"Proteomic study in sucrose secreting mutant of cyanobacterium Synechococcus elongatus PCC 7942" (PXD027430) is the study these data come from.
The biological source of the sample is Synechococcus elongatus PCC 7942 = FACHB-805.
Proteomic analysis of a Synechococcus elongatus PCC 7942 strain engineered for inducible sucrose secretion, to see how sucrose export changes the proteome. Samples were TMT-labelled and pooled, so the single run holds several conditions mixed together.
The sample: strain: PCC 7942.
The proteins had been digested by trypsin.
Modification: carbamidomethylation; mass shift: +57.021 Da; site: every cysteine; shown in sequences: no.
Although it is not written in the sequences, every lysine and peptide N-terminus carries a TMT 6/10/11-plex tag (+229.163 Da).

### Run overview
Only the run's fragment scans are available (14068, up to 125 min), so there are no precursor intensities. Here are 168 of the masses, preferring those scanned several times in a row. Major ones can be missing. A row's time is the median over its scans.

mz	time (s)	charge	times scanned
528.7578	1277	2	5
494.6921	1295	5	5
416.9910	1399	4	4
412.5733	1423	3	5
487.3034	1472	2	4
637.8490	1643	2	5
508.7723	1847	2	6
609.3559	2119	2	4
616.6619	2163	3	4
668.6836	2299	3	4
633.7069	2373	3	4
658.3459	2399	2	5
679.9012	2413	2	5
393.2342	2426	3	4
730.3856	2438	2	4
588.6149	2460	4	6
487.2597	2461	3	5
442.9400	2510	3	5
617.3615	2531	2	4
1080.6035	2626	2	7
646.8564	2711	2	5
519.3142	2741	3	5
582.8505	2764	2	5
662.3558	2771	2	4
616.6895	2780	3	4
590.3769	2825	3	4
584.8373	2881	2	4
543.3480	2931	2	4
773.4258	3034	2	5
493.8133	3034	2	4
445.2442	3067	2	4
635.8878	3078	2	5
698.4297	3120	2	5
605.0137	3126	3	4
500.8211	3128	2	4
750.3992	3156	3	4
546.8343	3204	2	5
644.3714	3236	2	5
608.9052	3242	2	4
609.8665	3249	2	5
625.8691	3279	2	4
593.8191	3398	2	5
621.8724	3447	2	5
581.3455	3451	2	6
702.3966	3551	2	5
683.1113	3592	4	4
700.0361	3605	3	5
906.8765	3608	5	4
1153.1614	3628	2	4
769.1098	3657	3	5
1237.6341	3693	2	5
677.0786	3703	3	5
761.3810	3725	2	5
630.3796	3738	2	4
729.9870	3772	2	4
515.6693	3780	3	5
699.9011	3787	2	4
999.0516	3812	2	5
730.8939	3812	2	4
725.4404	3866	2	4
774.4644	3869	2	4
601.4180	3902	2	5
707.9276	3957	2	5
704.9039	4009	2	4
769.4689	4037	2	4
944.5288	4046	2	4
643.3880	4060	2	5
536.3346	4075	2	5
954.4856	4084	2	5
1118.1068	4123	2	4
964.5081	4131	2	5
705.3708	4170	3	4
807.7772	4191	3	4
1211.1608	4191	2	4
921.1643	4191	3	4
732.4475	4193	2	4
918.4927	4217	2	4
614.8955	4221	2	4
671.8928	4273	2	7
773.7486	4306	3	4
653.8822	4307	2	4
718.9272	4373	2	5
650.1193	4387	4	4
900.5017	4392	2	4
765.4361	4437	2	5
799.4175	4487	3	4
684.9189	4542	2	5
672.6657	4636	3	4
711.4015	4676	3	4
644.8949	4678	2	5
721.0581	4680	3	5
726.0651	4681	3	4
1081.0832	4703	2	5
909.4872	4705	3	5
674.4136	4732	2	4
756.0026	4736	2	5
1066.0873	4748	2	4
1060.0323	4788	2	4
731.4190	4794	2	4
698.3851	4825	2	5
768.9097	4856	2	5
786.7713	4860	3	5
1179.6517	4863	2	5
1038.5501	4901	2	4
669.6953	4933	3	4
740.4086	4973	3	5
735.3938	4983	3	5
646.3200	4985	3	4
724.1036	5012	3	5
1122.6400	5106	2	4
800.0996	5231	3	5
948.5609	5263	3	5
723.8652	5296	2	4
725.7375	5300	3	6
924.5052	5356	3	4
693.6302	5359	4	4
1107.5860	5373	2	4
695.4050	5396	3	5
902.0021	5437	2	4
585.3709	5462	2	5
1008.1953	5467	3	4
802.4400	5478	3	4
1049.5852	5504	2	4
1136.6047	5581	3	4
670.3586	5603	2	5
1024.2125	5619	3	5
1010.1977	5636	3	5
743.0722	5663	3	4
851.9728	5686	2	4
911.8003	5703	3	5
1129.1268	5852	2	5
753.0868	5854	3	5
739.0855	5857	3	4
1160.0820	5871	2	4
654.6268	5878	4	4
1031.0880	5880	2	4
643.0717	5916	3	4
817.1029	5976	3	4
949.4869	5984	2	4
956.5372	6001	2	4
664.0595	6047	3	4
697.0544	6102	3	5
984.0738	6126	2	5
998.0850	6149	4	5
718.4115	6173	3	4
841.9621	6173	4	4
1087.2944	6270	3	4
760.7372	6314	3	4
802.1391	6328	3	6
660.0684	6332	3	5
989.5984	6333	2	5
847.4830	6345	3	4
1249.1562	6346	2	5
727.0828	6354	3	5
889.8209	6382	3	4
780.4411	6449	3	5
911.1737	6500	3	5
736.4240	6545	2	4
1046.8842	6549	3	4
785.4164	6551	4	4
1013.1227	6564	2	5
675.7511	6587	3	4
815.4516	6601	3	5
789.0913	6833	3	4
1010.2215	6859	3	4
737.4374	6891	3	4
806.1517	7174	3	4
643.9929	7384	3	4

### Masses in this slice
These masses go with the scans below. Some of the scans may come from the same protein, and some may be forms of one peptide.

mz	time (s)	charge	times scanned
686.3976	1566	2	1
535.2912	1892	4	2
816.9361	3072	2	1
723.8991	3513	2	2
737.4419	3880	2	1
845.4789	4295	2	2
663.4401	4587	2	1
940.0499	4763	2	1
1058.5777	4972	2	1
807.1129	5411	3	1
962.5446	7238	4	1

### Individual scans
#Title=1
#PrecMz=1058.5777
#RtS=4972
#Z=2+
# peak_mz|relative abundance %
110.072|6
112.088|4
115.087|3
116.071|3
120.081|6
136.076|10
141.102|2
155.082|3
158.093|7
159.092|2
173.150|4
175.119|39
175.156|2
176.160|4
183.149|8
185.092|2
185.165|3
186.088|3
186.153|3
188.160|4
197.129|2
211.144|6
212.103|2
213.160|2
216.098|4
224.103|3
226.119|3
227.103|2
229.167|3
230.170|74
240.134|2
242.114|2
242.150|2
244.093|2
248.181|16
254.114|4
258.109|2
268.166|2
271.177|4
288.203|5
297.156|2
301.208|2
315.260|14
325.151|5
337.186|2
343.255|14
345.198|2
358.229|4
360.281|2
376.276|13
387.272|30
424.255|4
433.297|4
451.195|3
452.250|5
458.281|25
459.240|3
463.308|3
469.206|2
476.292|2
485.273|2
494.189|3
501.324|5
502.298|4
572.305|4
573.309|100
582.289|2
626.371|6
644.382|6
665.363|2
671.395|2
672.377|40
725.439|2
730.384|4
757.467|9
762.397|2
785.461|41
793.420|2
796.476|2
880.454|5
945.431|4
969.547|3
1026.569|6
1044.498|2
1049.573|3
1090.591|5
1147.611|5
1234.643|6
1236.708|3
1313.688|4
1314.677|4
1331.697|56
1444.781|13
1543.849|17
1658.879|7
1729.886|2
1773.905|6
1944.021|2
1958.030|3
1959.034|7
Fragment ions: y1 +R (175.119) | y2 +I (288.203) | y3 +V (387.272) | y4 +D (502.298) | y5 +Y (665.363) | y6 +Q (793.420) | y7 +S (880.454) | y9 +PI (1090.591) | y10 +G (1147.611) | y11 +S (1234.643) | y12 +P (1331.697) | y13 +L (1444.781) | y14 +V (1543.849) | y15 +D (1658.879) | y16 +D (1773.905) | b1 +I (343.255) | b2 +D (458.281) | b3 +D (573.309) | b4 +V (672.377) | b5 +L (785.461) | b7 +PS (969.547) | b8 +G (1026.569) | b10 +PI (1236.708) | b14 (1729.886) | y1-NH3 (158.093) | y2-NH3 (271.177) | y4-NH3 (485.273) | y12-H2O (1313.688) | y12-NH3 (1314.677) | a1 (315.260) | a4 (644.382) | a5 (757.467) | prec-H2O(2+) (1049.573) | internal GP (155.082) | internal LP-CO (183.149) | internal PS (185.092) | internal VL-CO (185.165) | internal LP (211.144) | internal VL (213.160) | internal SQ (216.098) | internal PSG-H2O (224.103) | internal PSG (242.114) | internal GPI (268.166) | internal PSGPI (452.250) | internal SQYD (494.189) | imm R-NH3 (112.088) | imm Y (136.076) | cleaved tag (230.170)
Call: IDDVLPSGPISQYDVIR
Est. probability: 99%
Source protein: 5'-nucleotidase (Synpcc7942_0770, Q31Q67)

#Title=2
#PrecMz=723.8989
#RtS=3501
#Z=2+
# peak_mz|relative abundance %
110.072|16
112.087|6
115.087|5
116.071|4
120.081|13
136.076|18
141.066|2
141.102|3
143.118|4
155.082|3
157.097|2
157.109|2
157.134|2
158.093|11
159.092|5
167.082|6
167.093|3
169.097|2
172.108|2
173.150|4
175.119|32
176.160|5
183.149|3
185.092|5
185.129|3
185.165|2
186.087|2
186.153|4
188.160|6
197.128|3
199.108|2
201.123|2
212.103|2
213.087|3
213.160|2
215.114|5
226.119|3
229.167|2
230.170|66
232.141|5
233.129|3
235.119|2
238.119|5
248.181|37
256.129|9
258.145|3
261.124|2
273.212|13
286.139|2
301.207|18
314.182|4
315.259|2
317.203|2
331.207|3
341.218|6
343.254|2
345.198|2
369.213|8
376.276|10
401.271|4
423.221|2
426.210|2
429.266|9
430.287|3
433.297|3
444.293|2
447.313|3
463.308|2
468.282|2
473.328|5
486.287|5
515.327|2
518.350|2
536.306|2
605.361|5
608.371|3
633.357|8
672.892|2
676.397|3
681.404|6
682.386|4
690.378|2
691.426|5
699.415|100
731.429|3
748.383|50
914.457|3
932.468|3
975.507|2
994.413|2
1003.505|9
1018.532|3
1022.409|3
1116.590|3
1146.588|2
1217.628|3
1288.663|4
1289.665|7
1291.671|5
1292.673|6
Fragment ions: y1 +R (175.119) | y2 +G (232.141) | y3 +V (331.207) | y4 +I (444.293) | y5 +A (515.327) | y7 +PS (699.415) | y10 +GFD (1018.532) | y11 +Q (1146.588) | b1 +A (301.207) | b2 +Q (429.266) | b3 +G (486.287) | b4 +F (633.357) | b5 +D (748.383) | b7 +PS (932.468) | b8 +A (1003.505) | b9 +I (1116.590) | y1-H2O (157.109) | y1-NH3 (158.093) | y2-NH3 (215.114) | y3-NH3 (314.182) | y7-H2O (681.404) | y7-NH3 (682.386) | b3-H2O (468.282) | b7-H2O (914.457) | a1 (273.212) | a2 (401.271) | a4 (605.361) | a8 (975.507) | internal VG (157.097) | internal AI-CO (157.134) | internal PS-H2O (167.082) | internal PS (185.092) | internal AI (185.129) | internal IV-CO (185.165) | internal QG (186.087) | internal DP (213.087) | internal IV (213.160) | internal PSA-H2O (238.119) | internal PSA (256.129) | internal AIVG (341.218) | internal PSAI (369.213) | imm R-NH3 (112.087) | imm F (120.081) | cleaved tag (230.170)
Call: AQGFDPSAIVGR
Est. probability: 99%
Source protein: 5'-nucleotidase (Synpcc7942_0770, Q31Q67)

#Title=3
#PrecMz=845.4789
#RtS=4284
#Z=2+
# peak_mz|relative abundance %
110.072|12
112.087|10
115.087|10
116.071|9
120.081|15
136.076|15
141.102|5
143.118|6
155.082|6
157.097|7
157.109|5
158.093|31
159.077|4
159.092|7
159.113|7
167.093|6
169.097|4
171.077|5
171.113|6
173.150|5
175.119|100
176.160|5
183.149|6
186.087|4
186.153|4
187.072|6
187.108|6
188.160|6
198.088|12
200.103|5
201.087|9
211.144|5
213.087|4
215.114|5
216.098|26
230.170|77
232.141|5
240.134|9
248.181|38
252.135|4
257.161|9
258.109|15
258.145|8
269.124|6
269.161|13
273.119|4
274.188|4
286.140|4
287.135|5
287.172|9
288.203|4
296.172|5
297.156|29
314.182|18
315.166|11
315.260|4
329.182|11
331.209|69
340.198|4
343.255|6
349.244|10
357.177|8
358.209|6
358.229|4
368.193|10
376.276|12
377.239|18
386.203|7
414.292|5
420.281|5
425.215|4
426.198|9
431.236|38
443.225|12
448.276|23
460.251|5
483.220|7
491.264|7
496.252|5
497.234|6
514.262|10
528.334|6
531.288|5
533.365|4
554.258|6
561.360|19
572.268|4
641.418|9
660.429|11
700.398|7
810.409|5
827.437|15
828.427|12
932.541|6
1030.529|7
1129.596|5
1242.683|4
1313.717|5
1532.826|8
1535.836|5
Fragment ions: y1 +R (175.119) | y2 +G (232.141) | y4 +AQ (431.236) | y10 (1030.529) | y11 +V (1129.596) | y12 +L (1242.683) | y13 +A (1313.717) | b1 +F (377.239) | b2 +A (448.276) | b3 +L (561.360) | b4 +V (660.429) | b7 +TGN (932.541) | y1-H2O (157.109) | y1-NH3 (158.093) | y2-NH3 (215.114) | a1 (349.244) | a2 (420.281) | a3 (533.365) | internal VTG-H2O (240.134) | internal VTG (258.145) | internal TGN (273.119) | imm R-NH3 (112.087) | imm F (120.081) | cleaved tag (230.170)
Call: FALVTGNVLDAQGR
Est. probability: 99%
Source protein: 5'-nucleotidase (Synpcc7942_0770, Q31Q67)

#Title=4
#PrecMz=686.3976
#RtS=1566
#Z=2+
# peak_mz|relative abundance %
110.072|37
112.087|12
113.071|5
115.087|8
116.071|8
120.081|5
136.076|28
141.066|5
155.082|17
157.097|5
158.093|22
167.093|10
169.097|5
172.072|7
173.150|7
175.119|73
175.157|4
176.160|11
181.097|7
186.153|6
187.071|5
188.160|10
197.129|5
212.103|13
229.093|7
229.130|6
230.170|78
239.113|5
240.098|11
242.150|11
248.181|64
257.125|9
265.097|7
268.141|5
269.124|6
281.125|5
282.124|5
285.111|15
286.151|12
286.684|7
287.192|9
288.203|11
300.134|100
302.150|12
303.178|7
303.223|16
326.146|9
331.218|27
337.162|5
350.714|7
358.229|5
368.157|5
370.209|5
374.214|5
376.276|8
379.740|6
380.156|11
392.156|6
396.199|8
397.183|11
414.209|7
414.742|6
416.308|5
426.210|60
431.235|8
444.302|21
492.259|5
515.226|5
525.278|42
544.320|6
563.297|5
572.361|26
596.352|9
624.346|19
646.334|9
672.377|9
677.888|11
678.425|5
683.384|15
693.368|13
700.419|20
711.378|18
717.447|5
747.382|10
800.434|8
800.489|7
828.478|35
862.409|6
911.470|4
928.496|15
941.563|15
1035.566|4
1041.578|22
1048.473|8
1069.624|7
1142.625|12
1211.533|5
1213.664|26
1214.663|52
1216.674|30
Fragment ions: y1 +R (175.119) | y2 +Q (303.178) | y3 +Q (431.235) | y4 +I (544.320) | y5 +Q (672.377) | y6 +Q (800.434) | y7 +Q (928.496) | y8 +L (1041.578) | b1 +T (331.218) | b2 +L (444.302) | b3 +Q (572.361) | b4 +Q (700.419) | b5 +Q (828.478) | b6 +I (941.563) | b7 +Q (1069.624) | y1-NH3 (158.093) | y2-NH3 (286.151) | y3-NH3 (414.209) | y7-NH3 (911.470) | a1 (303.223) | a2 (416.308) | prec-NH3(2+) (677.888) | internal LQQ (370.209) | imm R-NH3 (112.087) | cleaved tag (230.170)
Call: TLQQQIQQR
Est. probability: 99%
Source protein: 5'-nucleotidase (Synpcc7942_0770, Q31Q67)

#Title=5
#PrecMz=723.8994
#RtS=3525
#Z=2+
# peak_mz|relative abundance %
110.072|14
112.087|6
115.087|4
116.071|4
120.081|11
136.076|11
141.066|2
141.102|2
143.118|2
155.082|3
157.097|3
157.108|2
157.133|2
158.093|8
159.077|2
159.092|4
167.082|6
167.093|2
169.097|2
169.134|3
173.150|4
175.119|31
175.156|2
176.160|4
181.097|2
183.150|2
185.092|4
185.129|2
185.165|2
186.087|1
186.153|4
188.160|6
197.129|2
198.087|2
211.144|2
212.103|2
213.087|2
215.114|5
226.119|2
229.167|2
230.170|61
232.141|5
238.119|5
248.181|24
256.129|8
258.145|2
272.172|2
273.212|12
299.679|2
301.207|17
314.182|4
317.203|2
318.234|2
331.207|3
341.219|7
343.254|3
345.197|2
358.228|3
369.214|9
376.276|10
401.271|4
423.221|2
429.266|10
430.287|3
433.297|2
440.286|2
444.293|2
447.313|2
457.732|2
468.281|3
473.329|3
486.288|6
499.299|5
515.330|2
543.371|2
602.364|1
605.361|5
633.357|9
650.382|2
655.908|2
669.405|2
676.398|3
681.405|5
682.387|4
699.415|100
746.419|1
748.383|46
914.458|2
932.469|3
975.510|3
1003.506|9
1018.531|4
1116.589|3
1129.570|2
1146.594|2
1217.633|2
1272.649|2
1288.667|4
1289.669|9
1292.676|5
The same precursor as scan 2 and at about the same time. Shared peaks include that scan's y1, y2, y3, y4, y5, y7, y10 and y11.
Fragment ions: y1 +R (175.119) | y2 +G (232.141) | y3 +V (331.207) | y4 +I (444.293) | y5 +A (515.330) | y6 +S (602.364) | y7 +P (699.415) | y10 +GFD (1018.531) | y11 +Q (1146.594) | b1 +A (301.207) | b2 +Q (429.266) | b3 +G (486.288) | b4 +F (633.357) | b5 +D (748.383) | b7 +PS (932.469) | b8 +A (1003.506) | b9 +I (1116.589) | y1-H2O (157.108) | y1-NH3 (158.093) | y2-NH3 (215.114) | y3-NH3 (314.182) | y7-H2O (681.405) | y7-NH3 (682.387) | y11-NH3 (1129.570) | b3-H2O (468.281) | b7-H2O (914.458) | a1 (273.212) | a2 (401.271) | a4 (605.361) | a8 (975.510) | internal SA-H2O (141.066) | internal VG (157.097) | internal AI-CO (157.133) | internal SA (159.077) | internal PS-H2O (167.082) | internal PS (185.092) | internal AI (185.129) | internal QG (186.087) | internal DP (213.087) | internal PSA-H2O (238.119) | internal PSA (256.129) | internal AIVG (341.219) | internal PSAI (369.214) | imm R-NH3 (112.087) | imm F (120.081) | cleaved tag (230.170)
Call: AQGFDPSAIVGR
Est. probability: 99%
Source protein: 5'-nucleotidase (Synpcc7942_0770, Q31Q67)

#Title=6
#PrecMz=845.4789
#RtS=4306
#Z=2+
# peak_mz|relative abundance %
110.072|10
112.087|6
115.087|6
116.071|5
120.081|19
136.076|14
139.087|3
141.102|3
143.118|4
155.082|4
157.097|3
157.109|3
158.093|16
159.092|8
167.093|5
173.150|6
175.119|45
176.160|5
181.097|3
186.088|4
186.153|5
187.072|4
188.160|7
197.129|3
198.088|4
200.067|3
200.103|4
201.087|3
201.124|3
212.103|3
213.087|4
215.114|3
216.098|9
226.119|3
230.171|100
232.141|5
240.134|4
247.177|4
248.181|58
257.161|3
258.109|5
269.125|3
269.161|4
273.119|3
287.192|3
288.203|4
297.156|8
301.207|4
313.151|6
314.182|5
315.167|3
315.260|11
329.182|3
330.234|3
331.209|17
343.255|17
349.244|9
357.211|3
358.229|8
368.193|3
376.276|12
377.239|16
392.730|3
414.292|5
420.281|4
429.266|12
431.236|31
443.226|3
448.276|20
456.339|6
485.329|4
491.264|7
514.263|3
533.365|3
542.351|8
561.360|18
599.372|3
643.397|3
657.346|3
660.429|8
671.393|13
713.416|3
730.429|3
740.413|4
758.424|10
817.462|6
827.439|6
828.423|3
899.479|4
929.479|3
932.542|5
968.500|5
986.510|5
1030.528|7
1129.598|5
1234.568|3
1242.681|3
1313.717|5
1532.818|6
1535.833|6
Same precursor as scan 3 and at about the same time. The peaks in common include that scan's b7, y1, y2, y4, y10, y11, y12 and y13.
Fragment ions: y1 +R (175.119) | y2 +G (232.141) | y4 +AQ (431.236) | y9 (929.479) | y10 +T (1030.528) | y11 +V (1129.598) | y12 +L (1242.681) | y13 +A (1313.717) | b1 +F (377.239) | b2 +A (448.276) | b3 +L (561.360) | b4 +V (660.429) | b7 +TGN (932.542) | y1-H2O (157.109) | y1-NH3 (158.093) | y2-NH3 (215.114) | a1 (349.244) | a2 (420.281) | a3 (533.365) | internal TGN (273.119) | imm R-NH3 (112.087) | imm F (120.081) | cleaved tag (230.171)
Call: FALVTGNVLDAQGR
Est. probability: 99%
Source protein: 5'-nucleotidase (Synpcc7942_0770, Q31Q67)

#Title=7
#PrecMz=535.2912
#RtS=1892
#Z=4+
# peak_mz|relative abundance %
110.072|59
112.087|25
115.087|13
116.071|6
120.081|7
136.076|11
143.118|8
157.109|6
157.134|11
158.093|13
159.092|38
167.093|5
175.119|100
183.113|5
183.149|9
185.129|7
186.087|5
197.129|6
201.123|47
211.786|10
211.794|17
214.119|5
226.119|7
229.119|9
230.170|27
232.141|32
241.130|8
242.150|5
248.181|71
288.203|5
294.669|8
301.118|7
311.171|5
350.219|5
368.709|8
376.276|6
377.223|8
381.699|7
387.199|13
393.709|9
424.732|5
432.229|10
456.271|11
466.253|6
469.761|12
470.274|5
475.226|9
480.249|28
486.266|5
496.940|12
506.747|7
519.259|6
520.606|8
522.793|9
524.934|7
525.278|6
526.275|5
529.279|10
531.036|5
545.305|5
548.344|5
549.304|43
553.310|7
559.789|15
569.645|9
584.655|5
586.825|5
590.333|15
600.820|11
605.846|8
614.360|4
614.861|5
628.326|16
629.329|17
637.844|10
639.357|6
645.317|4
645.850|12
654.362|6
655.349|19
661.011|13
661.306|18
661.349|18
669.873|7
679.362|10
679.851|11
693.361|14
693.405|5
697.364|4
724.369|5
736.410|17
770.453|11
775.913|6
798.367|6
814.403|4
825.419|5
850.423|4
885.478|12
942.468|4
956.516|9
Fragment ions: y1 +R (175.119) | y3 +PD (387.199) | y6(2+) +PLR (377.223) | y8(2+) +GQ (469.761) | y10(2+) +IQ (590.333) | y11(2+) +Q (654.362) | y13(2+) +GW (775.913) | y14(3+) +R (569.645) | b2 +SD (432.229) | b3(2+) +R (294.669) | b6(2+) +GWQ (480.249) | b8(2+) +IQ (600.820) | b9(2+) +G (629.329) | b10(2+) +Q (693.361) | b13(3+) +PLR (584.655) | b15(3+) +PD (655.349) | y1-H2O (157.109) | y1-NH3 (158.093) | y4-NH3 (526.275) | y5-NH3 (639.357) | y6-NH3 (736.410) | y6-NH3(2+) (368.709) | y9-NH3(2+) (525.278) | y11-NH3(2+) (645.850) | b4-NH3 (628.326) | b5-NH3 (814.403) | b6-NH3 (942.468) | prec-NH3(4+) (531.036) | imm R-NH3 (112.087) | imm W (159.092) | cleaved tag (230.170)
Call: SDRGWQIQGQPLRPDR
Est. probability: 99%
Source protein: 5'-nucleotidase (Synpcc7942_0770, Q31Q67)

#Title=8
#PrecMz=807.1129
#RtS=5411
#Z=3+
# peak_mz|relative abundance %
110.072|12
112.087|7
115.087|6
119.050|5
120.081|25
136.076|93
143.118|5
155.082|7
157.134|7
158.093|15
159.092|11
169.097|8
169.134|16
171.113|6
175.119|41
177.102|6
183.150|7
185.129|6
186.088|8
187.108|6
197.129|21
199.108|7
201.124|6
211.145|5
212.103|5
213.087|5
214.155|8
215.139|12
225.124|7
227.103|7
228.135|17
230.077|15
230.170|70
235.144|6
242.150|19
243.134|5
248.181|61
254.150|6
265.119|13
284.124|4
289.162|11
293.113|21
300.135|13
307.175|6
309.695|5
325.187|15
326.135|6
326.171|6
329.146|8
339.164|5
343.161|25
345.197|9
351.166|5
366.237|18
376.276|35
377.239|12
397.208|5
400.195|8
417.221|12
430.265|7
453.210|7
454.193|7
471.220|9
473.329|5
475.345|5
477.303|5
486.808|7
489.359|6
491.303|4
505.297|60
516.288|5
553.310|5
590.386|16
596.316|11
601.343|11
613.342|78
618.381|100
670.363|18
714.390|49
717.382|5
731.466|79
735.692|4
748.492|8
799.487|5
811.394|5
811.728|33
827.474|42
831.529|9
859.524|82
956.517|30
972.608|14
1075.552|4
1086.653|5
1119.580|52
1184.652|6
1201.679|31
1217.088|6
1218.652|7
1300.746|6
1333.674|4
Fragment ions: y1 +R (175.119) | y3 +GG (289.162) | y4 +Q (417.221) | y5 +V (516.288) | y6 +P (613.342) | y6(2+) (307.175) | y7 +T (714.390) | y8 +I (827.474) | y9 +E (956.517) | y10 +Y (1119.580) | y11 +V (1218.652) | y12 +D (1333.674) | b1 +F (377.239) | b2 +Q (505.297) | b3 +I (618.381) | b4 +L (731.466) | b5 +Q (859.524) | b6 +L (972.608) | b7 +N (1086.653) | b8 +D (1201.679) | b9 +V (1300.746) | y1-NH3 (158.093) | y4-NH3 (400.195) | y6-NH3 (596.316) | b8-NH3 (1184.652) | a2 (477.303) | a3 (590.386) | a5 (831.529) | internal PV-CO (169.134) | internal TP-CO (171.113) | internal QG (186.088) | internal PV (197.129) | internal TP (199.108) | internal QI-CO (214.155) | internal IT (215.139) | internal EI-H2O (225.124) | internal LN (228.135) | internal ND (230.077) | internal QI (242.150) | internal EI (243.134) | internal YE-CO (265.119) | internal YE (293.113) | internal PVQ (325.187) | internal NDV (329.146) | internal LND (343.161) | internal QLND (471.220) | imm R-NH3 (112.087) | imm F (120.081) | imm Y (136.076) | cleaved tag (230.170)
Call: FQILQLNDVYEITPVQGGR
Est. probability: 99%
Source protein: 5'-nucleotidase (Synpcc7942_0770, Q31Q67)

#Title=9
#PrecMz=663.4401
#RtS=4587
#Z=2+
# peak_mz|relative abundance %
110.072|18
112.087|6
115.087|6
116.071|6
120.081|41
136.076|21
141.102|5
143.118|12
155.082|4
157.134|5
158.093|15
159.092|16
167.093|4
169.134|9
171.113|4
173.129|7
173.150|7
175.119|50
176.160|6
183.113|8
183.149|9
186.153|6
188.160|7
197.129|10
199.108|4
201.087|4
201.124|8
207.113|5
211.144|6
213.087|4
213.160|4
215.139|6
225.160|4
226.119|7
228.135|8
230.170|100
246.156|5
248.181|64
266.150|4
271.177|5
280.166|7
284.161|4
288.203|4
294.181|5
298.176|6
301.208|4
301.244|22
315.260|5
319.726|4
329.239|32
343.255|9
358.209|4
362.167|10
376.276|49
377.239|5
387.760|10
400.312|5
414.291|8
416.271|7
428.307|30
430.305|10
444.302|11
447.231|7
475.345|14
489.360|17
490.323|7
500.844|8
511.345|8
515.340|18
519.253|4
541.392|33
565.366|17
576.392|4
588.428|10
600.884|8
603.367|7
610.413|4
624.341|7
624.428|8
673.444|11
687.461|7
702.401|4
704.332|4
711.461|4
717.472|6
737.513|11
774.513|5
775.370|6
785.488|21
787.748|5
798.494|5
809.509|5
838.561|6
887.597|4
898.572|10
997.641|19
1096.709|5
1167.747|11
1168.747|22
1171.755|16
Fragment ions: y1 +R (175.119) | y2 +L (288.203) | y7 (785.488) | y8 +L (898.572) | y9 +V (997.641) | b1 +V (329.239) | b2 +V (428.307) | b3 +L (541.392) | b5 +PV (737.513) | b6 +T (838.561) | y1-NH3 (158.093) | y2-NH3 (271.177) | y3-NH3 (358.209) | y9-H2O(2+) (490.323) | a1 (301.244) | a2 (400.312) | internal PVT-H2O (280.166) | internal PVT (298.176) | imm R-NH3 (112.087) | cleaved tag (230.170)
Call: VVLPVTLSLR
Est. probability: 99%
Source protein: Uncharacterized protein SED0012 (SED0012, Q8KPU6)

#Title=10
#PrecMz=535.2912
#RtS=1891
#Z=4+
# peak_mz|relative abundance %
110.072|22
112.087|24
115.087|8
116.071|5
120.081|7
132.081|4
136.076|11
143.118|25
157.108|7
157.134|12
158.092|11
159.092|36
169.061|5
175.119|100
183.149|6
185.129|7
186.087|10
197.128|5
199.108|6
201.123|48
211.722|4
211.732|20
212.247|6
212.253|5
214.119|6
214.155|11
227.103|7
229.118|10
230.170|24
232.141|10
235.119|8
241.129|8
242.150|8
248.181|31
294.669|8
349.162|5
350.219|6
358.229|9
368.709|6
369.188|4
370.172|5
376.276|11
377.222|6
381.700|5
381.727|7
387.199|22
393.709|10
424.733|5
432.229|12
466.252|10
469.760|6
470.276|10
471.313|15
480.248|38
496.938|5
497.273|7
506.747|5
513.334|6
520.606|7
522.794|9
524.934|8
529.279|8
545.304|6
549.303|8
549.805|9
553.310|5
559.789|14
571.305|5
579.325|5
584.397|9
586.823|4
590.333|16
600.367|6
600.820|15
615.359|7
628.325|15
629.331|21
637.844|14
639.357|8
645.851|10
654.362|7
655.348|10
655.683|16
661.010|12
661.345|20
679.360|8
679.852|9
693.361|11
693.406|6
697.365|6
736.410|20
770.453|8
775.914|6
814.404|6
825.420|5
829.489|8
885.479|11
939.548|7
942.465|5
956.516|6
Same precursor as scan 7 and at about the same time. The peaks in common include that scan's b15(3+), y1, y3, y6(2+), y8(2+), y10(2+), y11(2+) and y13(2+).
Fragment ions: y1 +R (175.119) | y3 +PD (387.199) | y6(2+) +PLR (377.222) | y8(2+) +GQ (469.760) | y10(2+) +IQ (590.333) | y11(2+) +Q (654.362) | y13(2+) +GW (775.914) | b2 +SD (432.229) | b3(2+) +R (294.669) | b6(2+) +GWQ (480.248) | b8(2+) +IQ (600.820) | b9(2+) +G (629.331) | b10(2+) +Q (693.361) | b15(3+) (655.348) | y1-H2O (157.108) | y1-NH3 (158.092) | y3-H2O (369.188) | y3-NH3 (370.172) | y5-NH3 (639.357) | y6-NH3 (736.410) | y6-NH3(2+) (368.709) | y11-NH3(2+) (645.851) | b3-NH3 (571.305) | b4-NH3 (628.325) | b5-NH3 (814.404) | b6-NH3 (942.465) | internal PLRPD (579.325) | imm R-NH3 (112.087) | imm W (159.092) | cleaved tag (230.170) | b15(3+) isotope (655.683)
Call: SDRGWQIQGQPLRPDR
Est. probability: 99%
Source protein: 5'-nucleotidase (Synpcc7942_0770, Q31Q67)

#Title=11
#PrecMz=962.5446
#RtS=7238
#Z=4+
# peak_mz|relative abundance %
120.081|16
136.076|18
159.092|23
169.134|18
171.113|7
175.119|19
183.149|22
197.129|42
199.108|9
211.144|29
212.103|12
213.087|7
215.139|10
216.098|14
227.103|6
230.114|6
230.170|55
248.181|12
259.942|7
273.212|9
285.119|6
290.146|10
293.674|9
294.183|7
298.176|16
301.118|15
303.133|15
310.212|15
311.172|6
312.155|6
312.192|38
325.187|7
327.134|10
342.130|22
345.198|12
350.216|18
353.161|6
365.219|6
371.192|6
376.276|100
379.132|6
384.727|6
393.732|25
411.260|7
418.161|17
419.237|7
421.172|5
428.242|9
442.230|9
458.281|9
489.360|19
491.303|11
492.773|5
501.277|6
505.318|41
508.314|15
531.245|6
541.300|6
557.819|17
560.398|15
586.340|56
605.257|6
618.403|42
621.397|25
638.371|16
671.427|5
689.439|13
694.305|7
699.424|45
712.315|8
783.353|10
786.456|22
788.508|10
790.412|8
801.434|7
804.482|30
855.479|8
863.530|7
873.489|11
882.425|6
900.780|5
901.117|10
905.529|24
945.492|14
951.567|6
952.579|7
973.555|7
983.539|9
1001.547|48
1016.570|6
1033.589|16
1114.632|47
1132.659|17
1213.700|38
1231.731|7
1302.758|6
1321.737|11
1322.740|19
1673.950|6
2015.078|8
Fragment ions: y1 +K (376.276) | y2 +E (505.318) | y3 +L (618.403) | y4 +W (804.482) | y5 +T (905.529) | y6 +Q (1033.589) | y7 +V (1132.659) | y8 +V (1231.731) | y9 +A (1302.758) | b1 +D (345.198) | b2 +L (458.281) | b3 +Q (586.340) | b4 +I (699.424) | b5 +S (786.456) | b6 +S (873.489) | b7 +Q (1001.547) | b8 +L (1114.632) | b9 +V (1213.700) | y6-NH3 (1016.570) | b6-H2O (855.479) | b7-H2O (983.539) | a4 (671.427) | a7 (973.555) | internal VP-CO (169.134) | internal AV (171.113) | internal PI-CO (183.149) | internal VP (197.129) | internal TP (199.108) | internal PI (211.144) | internal QT-H2O (212.103) | internal DP (213.087) | internal IT (215.139) | internal SQ (216.098) | internal PE (227.103) | internal QT (230.114) | internal SSQ-H2O (285.119) | internal PIT-H2O (294.183) | internal TPV (298.176) | internal SSQ (303.133) | internal LVP (310.212) | internal PIT (312.192) | internal PED (342.130) | internal PTTA (371.192) | internal VPIT (411.260) | internal PTTAA (442.230) | internal PITPV (508.314) | internal PTTAAV (541.300) | internal PITPVI (621.397) | imm W (159.092) | cleaved tag (230.170)
Call: DLQISSQLVPITPVIPEDPTTAAVVQTWLEK
Est. probability: 99%
Source protein: 5'-nucleotidase (Synpcc7942_0770, Q31Q67)

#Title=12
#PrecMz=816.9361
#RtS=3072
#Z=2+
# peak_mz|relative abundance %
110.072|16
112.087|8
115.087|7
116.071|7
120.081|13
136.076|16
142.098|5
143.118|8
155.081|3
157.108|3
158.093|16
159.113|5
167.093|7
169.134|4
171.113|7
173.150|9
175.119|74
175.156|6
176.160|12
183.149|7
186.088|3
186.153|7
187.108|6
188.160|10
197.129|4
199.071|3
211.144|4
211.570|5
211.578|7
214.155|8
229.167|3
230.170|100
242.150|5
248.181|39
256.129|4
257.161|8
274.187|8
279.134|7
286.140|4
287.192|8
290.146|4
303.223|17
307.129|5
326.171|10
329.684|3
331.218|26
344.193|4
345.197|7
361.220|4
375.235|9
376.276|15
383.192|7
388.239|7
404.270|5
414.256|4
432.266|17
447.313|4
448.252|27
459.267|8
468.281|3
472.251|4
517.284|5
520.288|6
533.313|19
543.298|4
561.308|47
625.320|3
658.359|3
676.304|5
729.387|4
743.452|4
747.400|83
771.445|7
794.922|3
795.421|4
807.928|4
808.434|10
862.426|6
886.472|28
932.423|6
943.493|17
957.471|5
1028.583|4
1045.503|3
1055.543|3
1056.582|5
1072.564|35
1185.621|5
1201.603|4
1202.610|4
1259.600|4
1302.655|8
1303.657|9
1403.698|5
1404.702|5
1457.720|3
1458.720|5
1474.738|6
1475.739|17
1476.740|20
Fragment ions: y1 +R (175.119) | y2 +V (274.187) | y3 +S (361.220) | y4 +S (448.252) | y7 +GLE (747.400) | y8 +D (862.426) | y10 +PL (1072.564) | y11 +E (1201.603) | y12 +T (1302.655) | b1 +T (331.218) | b2 +T (432.266) | b3 +E (561.308) | b4 +P (658.359) | b5 +L (771.445) | b6 +D (886.472) | b7 +G (943.493) | b8 +L (1056.582) | b9 +E (1185.621) | y1-H2O (157.108) | y1-NH3 (158.093) | y2-NH3 (257.161) | y3-NH3 (344.193) | y7-H2O (729.387) | y10-NH3 (1055.543) | b2-H2O (414.256) | b3-H2O (543.298) | a1 (303.223) | a2 (404.270) | a3 (533.313) | a5 (743.452) | a8 (1028.583) | prec-H2O(2+) (807.928) | internal GL-CO (143.118) | internal SV-CO (159.113) | internal GL (171.113) | internal PL-CO (183.149) | internal SV (187.108) | internal PL (211.144) | internal LDG (286.140) | internal PLD (326.171) | internal PLDG (383.192) | internal PLDGLE (625.320) | imm R-NH3 (112.087) | cleaved tag (230.170) | y11 isotope (1202.610) | y12 isotope (1303.657)
Call: TTEPLDGLESSVR
Est. probability: 99%
Source protein: 5'-nucleotidase (Synpcc7942_0770, Q31Q67)

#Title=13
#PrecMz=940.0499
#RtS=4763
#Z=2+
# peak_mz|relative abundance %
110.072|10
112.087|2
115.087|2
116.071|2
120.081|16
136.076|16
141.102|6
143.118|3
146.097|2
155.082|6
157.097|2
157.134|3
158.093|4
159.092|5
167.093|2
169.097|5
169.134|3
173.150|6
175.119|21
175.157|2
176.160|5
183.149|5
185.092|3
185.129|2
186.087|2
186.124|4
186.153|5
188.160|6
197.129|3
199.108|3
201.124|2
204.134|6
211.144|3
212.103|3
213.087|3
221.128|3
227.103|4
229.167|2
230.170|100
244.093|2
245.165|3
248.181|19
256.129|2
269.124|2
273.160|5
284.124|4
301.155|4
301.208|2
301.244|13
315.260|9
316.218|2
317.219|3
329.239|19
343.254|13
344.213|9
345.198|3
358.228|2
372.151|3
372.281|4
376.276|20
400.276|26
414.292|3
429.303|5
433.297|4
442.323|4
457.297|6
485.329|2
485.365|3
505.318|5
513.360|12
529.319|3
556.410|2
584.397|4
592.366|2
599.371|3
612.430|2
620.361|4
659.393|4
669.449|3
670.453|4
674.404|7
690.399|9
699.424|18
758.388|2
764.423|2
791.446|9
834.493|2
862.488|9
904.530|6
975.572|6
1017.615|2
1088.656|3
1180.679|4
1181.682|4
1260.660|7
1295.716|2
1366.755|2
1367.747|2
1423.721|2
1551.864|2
Fragment ions: y1 +K (376.276) | y2 +E (505.318) | y4 +GQ (690.399) | y5 +T (791.446) | y6 +L (904.530) | y7 +L (1017.615) | y8 +Y (1180.679) | y9 +D (1295.716) | b1 +V (329.239) | b2 +A (400.276) | b3 +I (513.360) | b4 +A (584.397) | b5 +D (699.424) | b6 +Y (862.488) | b7 +L (975.572) | b8 +L (1088.656) | a1 (301.244) | a2 (372.281) | a3 (485.365) | a6 (834.493) | imm Y (136.076) | cleaved tag (230.170) | y8 isotope (1181.682)
Call: VAIADYLLTGQEK
Est. probability: 99%
Source protein: 5'-nucleotidase (Synpcc7942_0770, Q31Q67)

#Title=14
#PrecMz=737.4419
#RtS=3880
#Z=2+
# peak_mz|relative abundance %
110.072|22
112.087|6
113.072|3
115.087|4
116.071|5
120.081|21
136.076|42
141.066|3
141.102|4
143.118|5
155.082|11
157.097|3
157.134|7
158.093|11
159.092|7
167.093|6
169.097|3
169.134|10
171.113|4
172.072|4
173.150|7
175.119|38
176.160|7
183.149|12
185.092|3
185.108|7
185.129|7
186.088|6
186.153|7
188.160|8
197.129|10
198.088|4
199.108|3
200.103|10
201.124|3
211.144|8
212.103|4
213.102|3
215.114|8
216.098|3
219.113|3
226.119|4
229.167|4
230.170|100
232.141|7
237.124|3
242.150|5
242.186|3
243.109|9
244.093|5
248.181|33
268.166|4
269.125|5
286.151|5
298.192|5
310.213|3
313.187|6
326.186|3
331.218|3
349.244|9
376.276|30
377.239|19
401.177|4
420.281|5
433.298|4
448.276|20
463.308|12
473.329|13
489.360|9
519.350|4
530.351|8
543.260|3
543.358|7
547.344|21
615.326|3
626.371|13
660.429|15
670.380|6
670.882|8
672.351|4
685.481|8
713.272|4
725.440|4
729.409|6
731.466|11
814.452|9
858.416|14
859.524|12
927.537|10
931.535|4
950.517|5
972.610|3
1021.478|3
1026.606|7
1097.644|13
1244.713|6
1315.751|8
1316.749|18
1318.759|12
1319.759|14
Fragment ions: y1 +R (175.119) | y7 (814.452) | y8 +I (927.537) | y9 +V (1026.606) | y10 +A (1097.644) | b1 +F (377.239) | b2 +A (448.276) | b3 +V (547.344) | b4 +I (660.429) | b5 +A (731.466) | b6 +Q (859.524) | b7 +L (972.610) | y1-NH3 (158.093) | y2-NH3 (286.151) | a1 (349.244) | a2 (420.281) | a3 (519.350) | internal IAQ (313.187) | imm R-NH3 (112.087) | imm F (120.081) | cleaved tag (230.170)
Call: FAVIAQLQAQR
Est. probability: 99%
Source protein: 5'-nucleotidase (Synpcc7942_0770, Q31Q67)
Probable co-eluting peptide: ANAEGADYVGVGPIFATPTKPGK, 4+, precursor 737.67. Ions: y1 (376.276) | y2 (433.298) | y3 (530.351) | b4 (615.326) | b5 (672.351) | b7 (858.416) | b8 (1021.478)

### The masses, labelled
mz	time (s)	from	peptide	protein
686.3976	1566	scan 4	TLQQQIQQR	5'-nucleotidase (Q31Q67)
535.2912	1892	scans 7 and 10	SDRGWQIQGQPLRPDR	5'-nucleotidase (Q31Q67)
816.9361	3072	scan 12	TTEPLDGLESSVR	5'-nucleotidase (Q31Q67)
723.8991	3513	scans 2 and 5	AQGFDPSAIVGR	5'-nucleotidase (Q31Q67)
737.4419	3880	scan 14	FAVIAQLQAQR	5'-nucleotidase (Q31Q67)
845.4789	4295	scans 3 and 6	FALVTGNVLDAQGR	5'-nucleotidase (Q31Q67)
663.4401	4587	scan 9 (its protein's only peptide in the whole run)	VVLPVTLSLR	Uncharacterized protein SED0012 (Q8KPU6) (rests on one peptide)
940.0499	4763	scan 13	VAIADYLLTGQEK	5'-nucleotidase (Q31Q67)
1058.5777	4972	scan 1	IDDVLPSGPISQYDVIR	5'-nucleotidase (Q31Q67)
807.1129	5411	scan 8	FQILQLNDVYEITPVQGGR	5'-nucleotidase (Q31Q67)
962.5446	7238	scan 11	DLQISSQLVPITPVIPEDPTTAAVVQTWLEK	5'-nucleotidase (Q31Q67)

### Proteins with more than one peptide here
- Scans 1, 2, 3, 4, 5, 6, 7, 8, 10, 11, 12, 13 and 14: 10 peptides of 5'-nucleotidase (Synpcc7942_0770, Q31Q67). These scans cover residues 28-46, 131-144, 195-203, 277-307, 314-338, 371-387, 430-445, 449-461 and 484-494 of its 494 residues.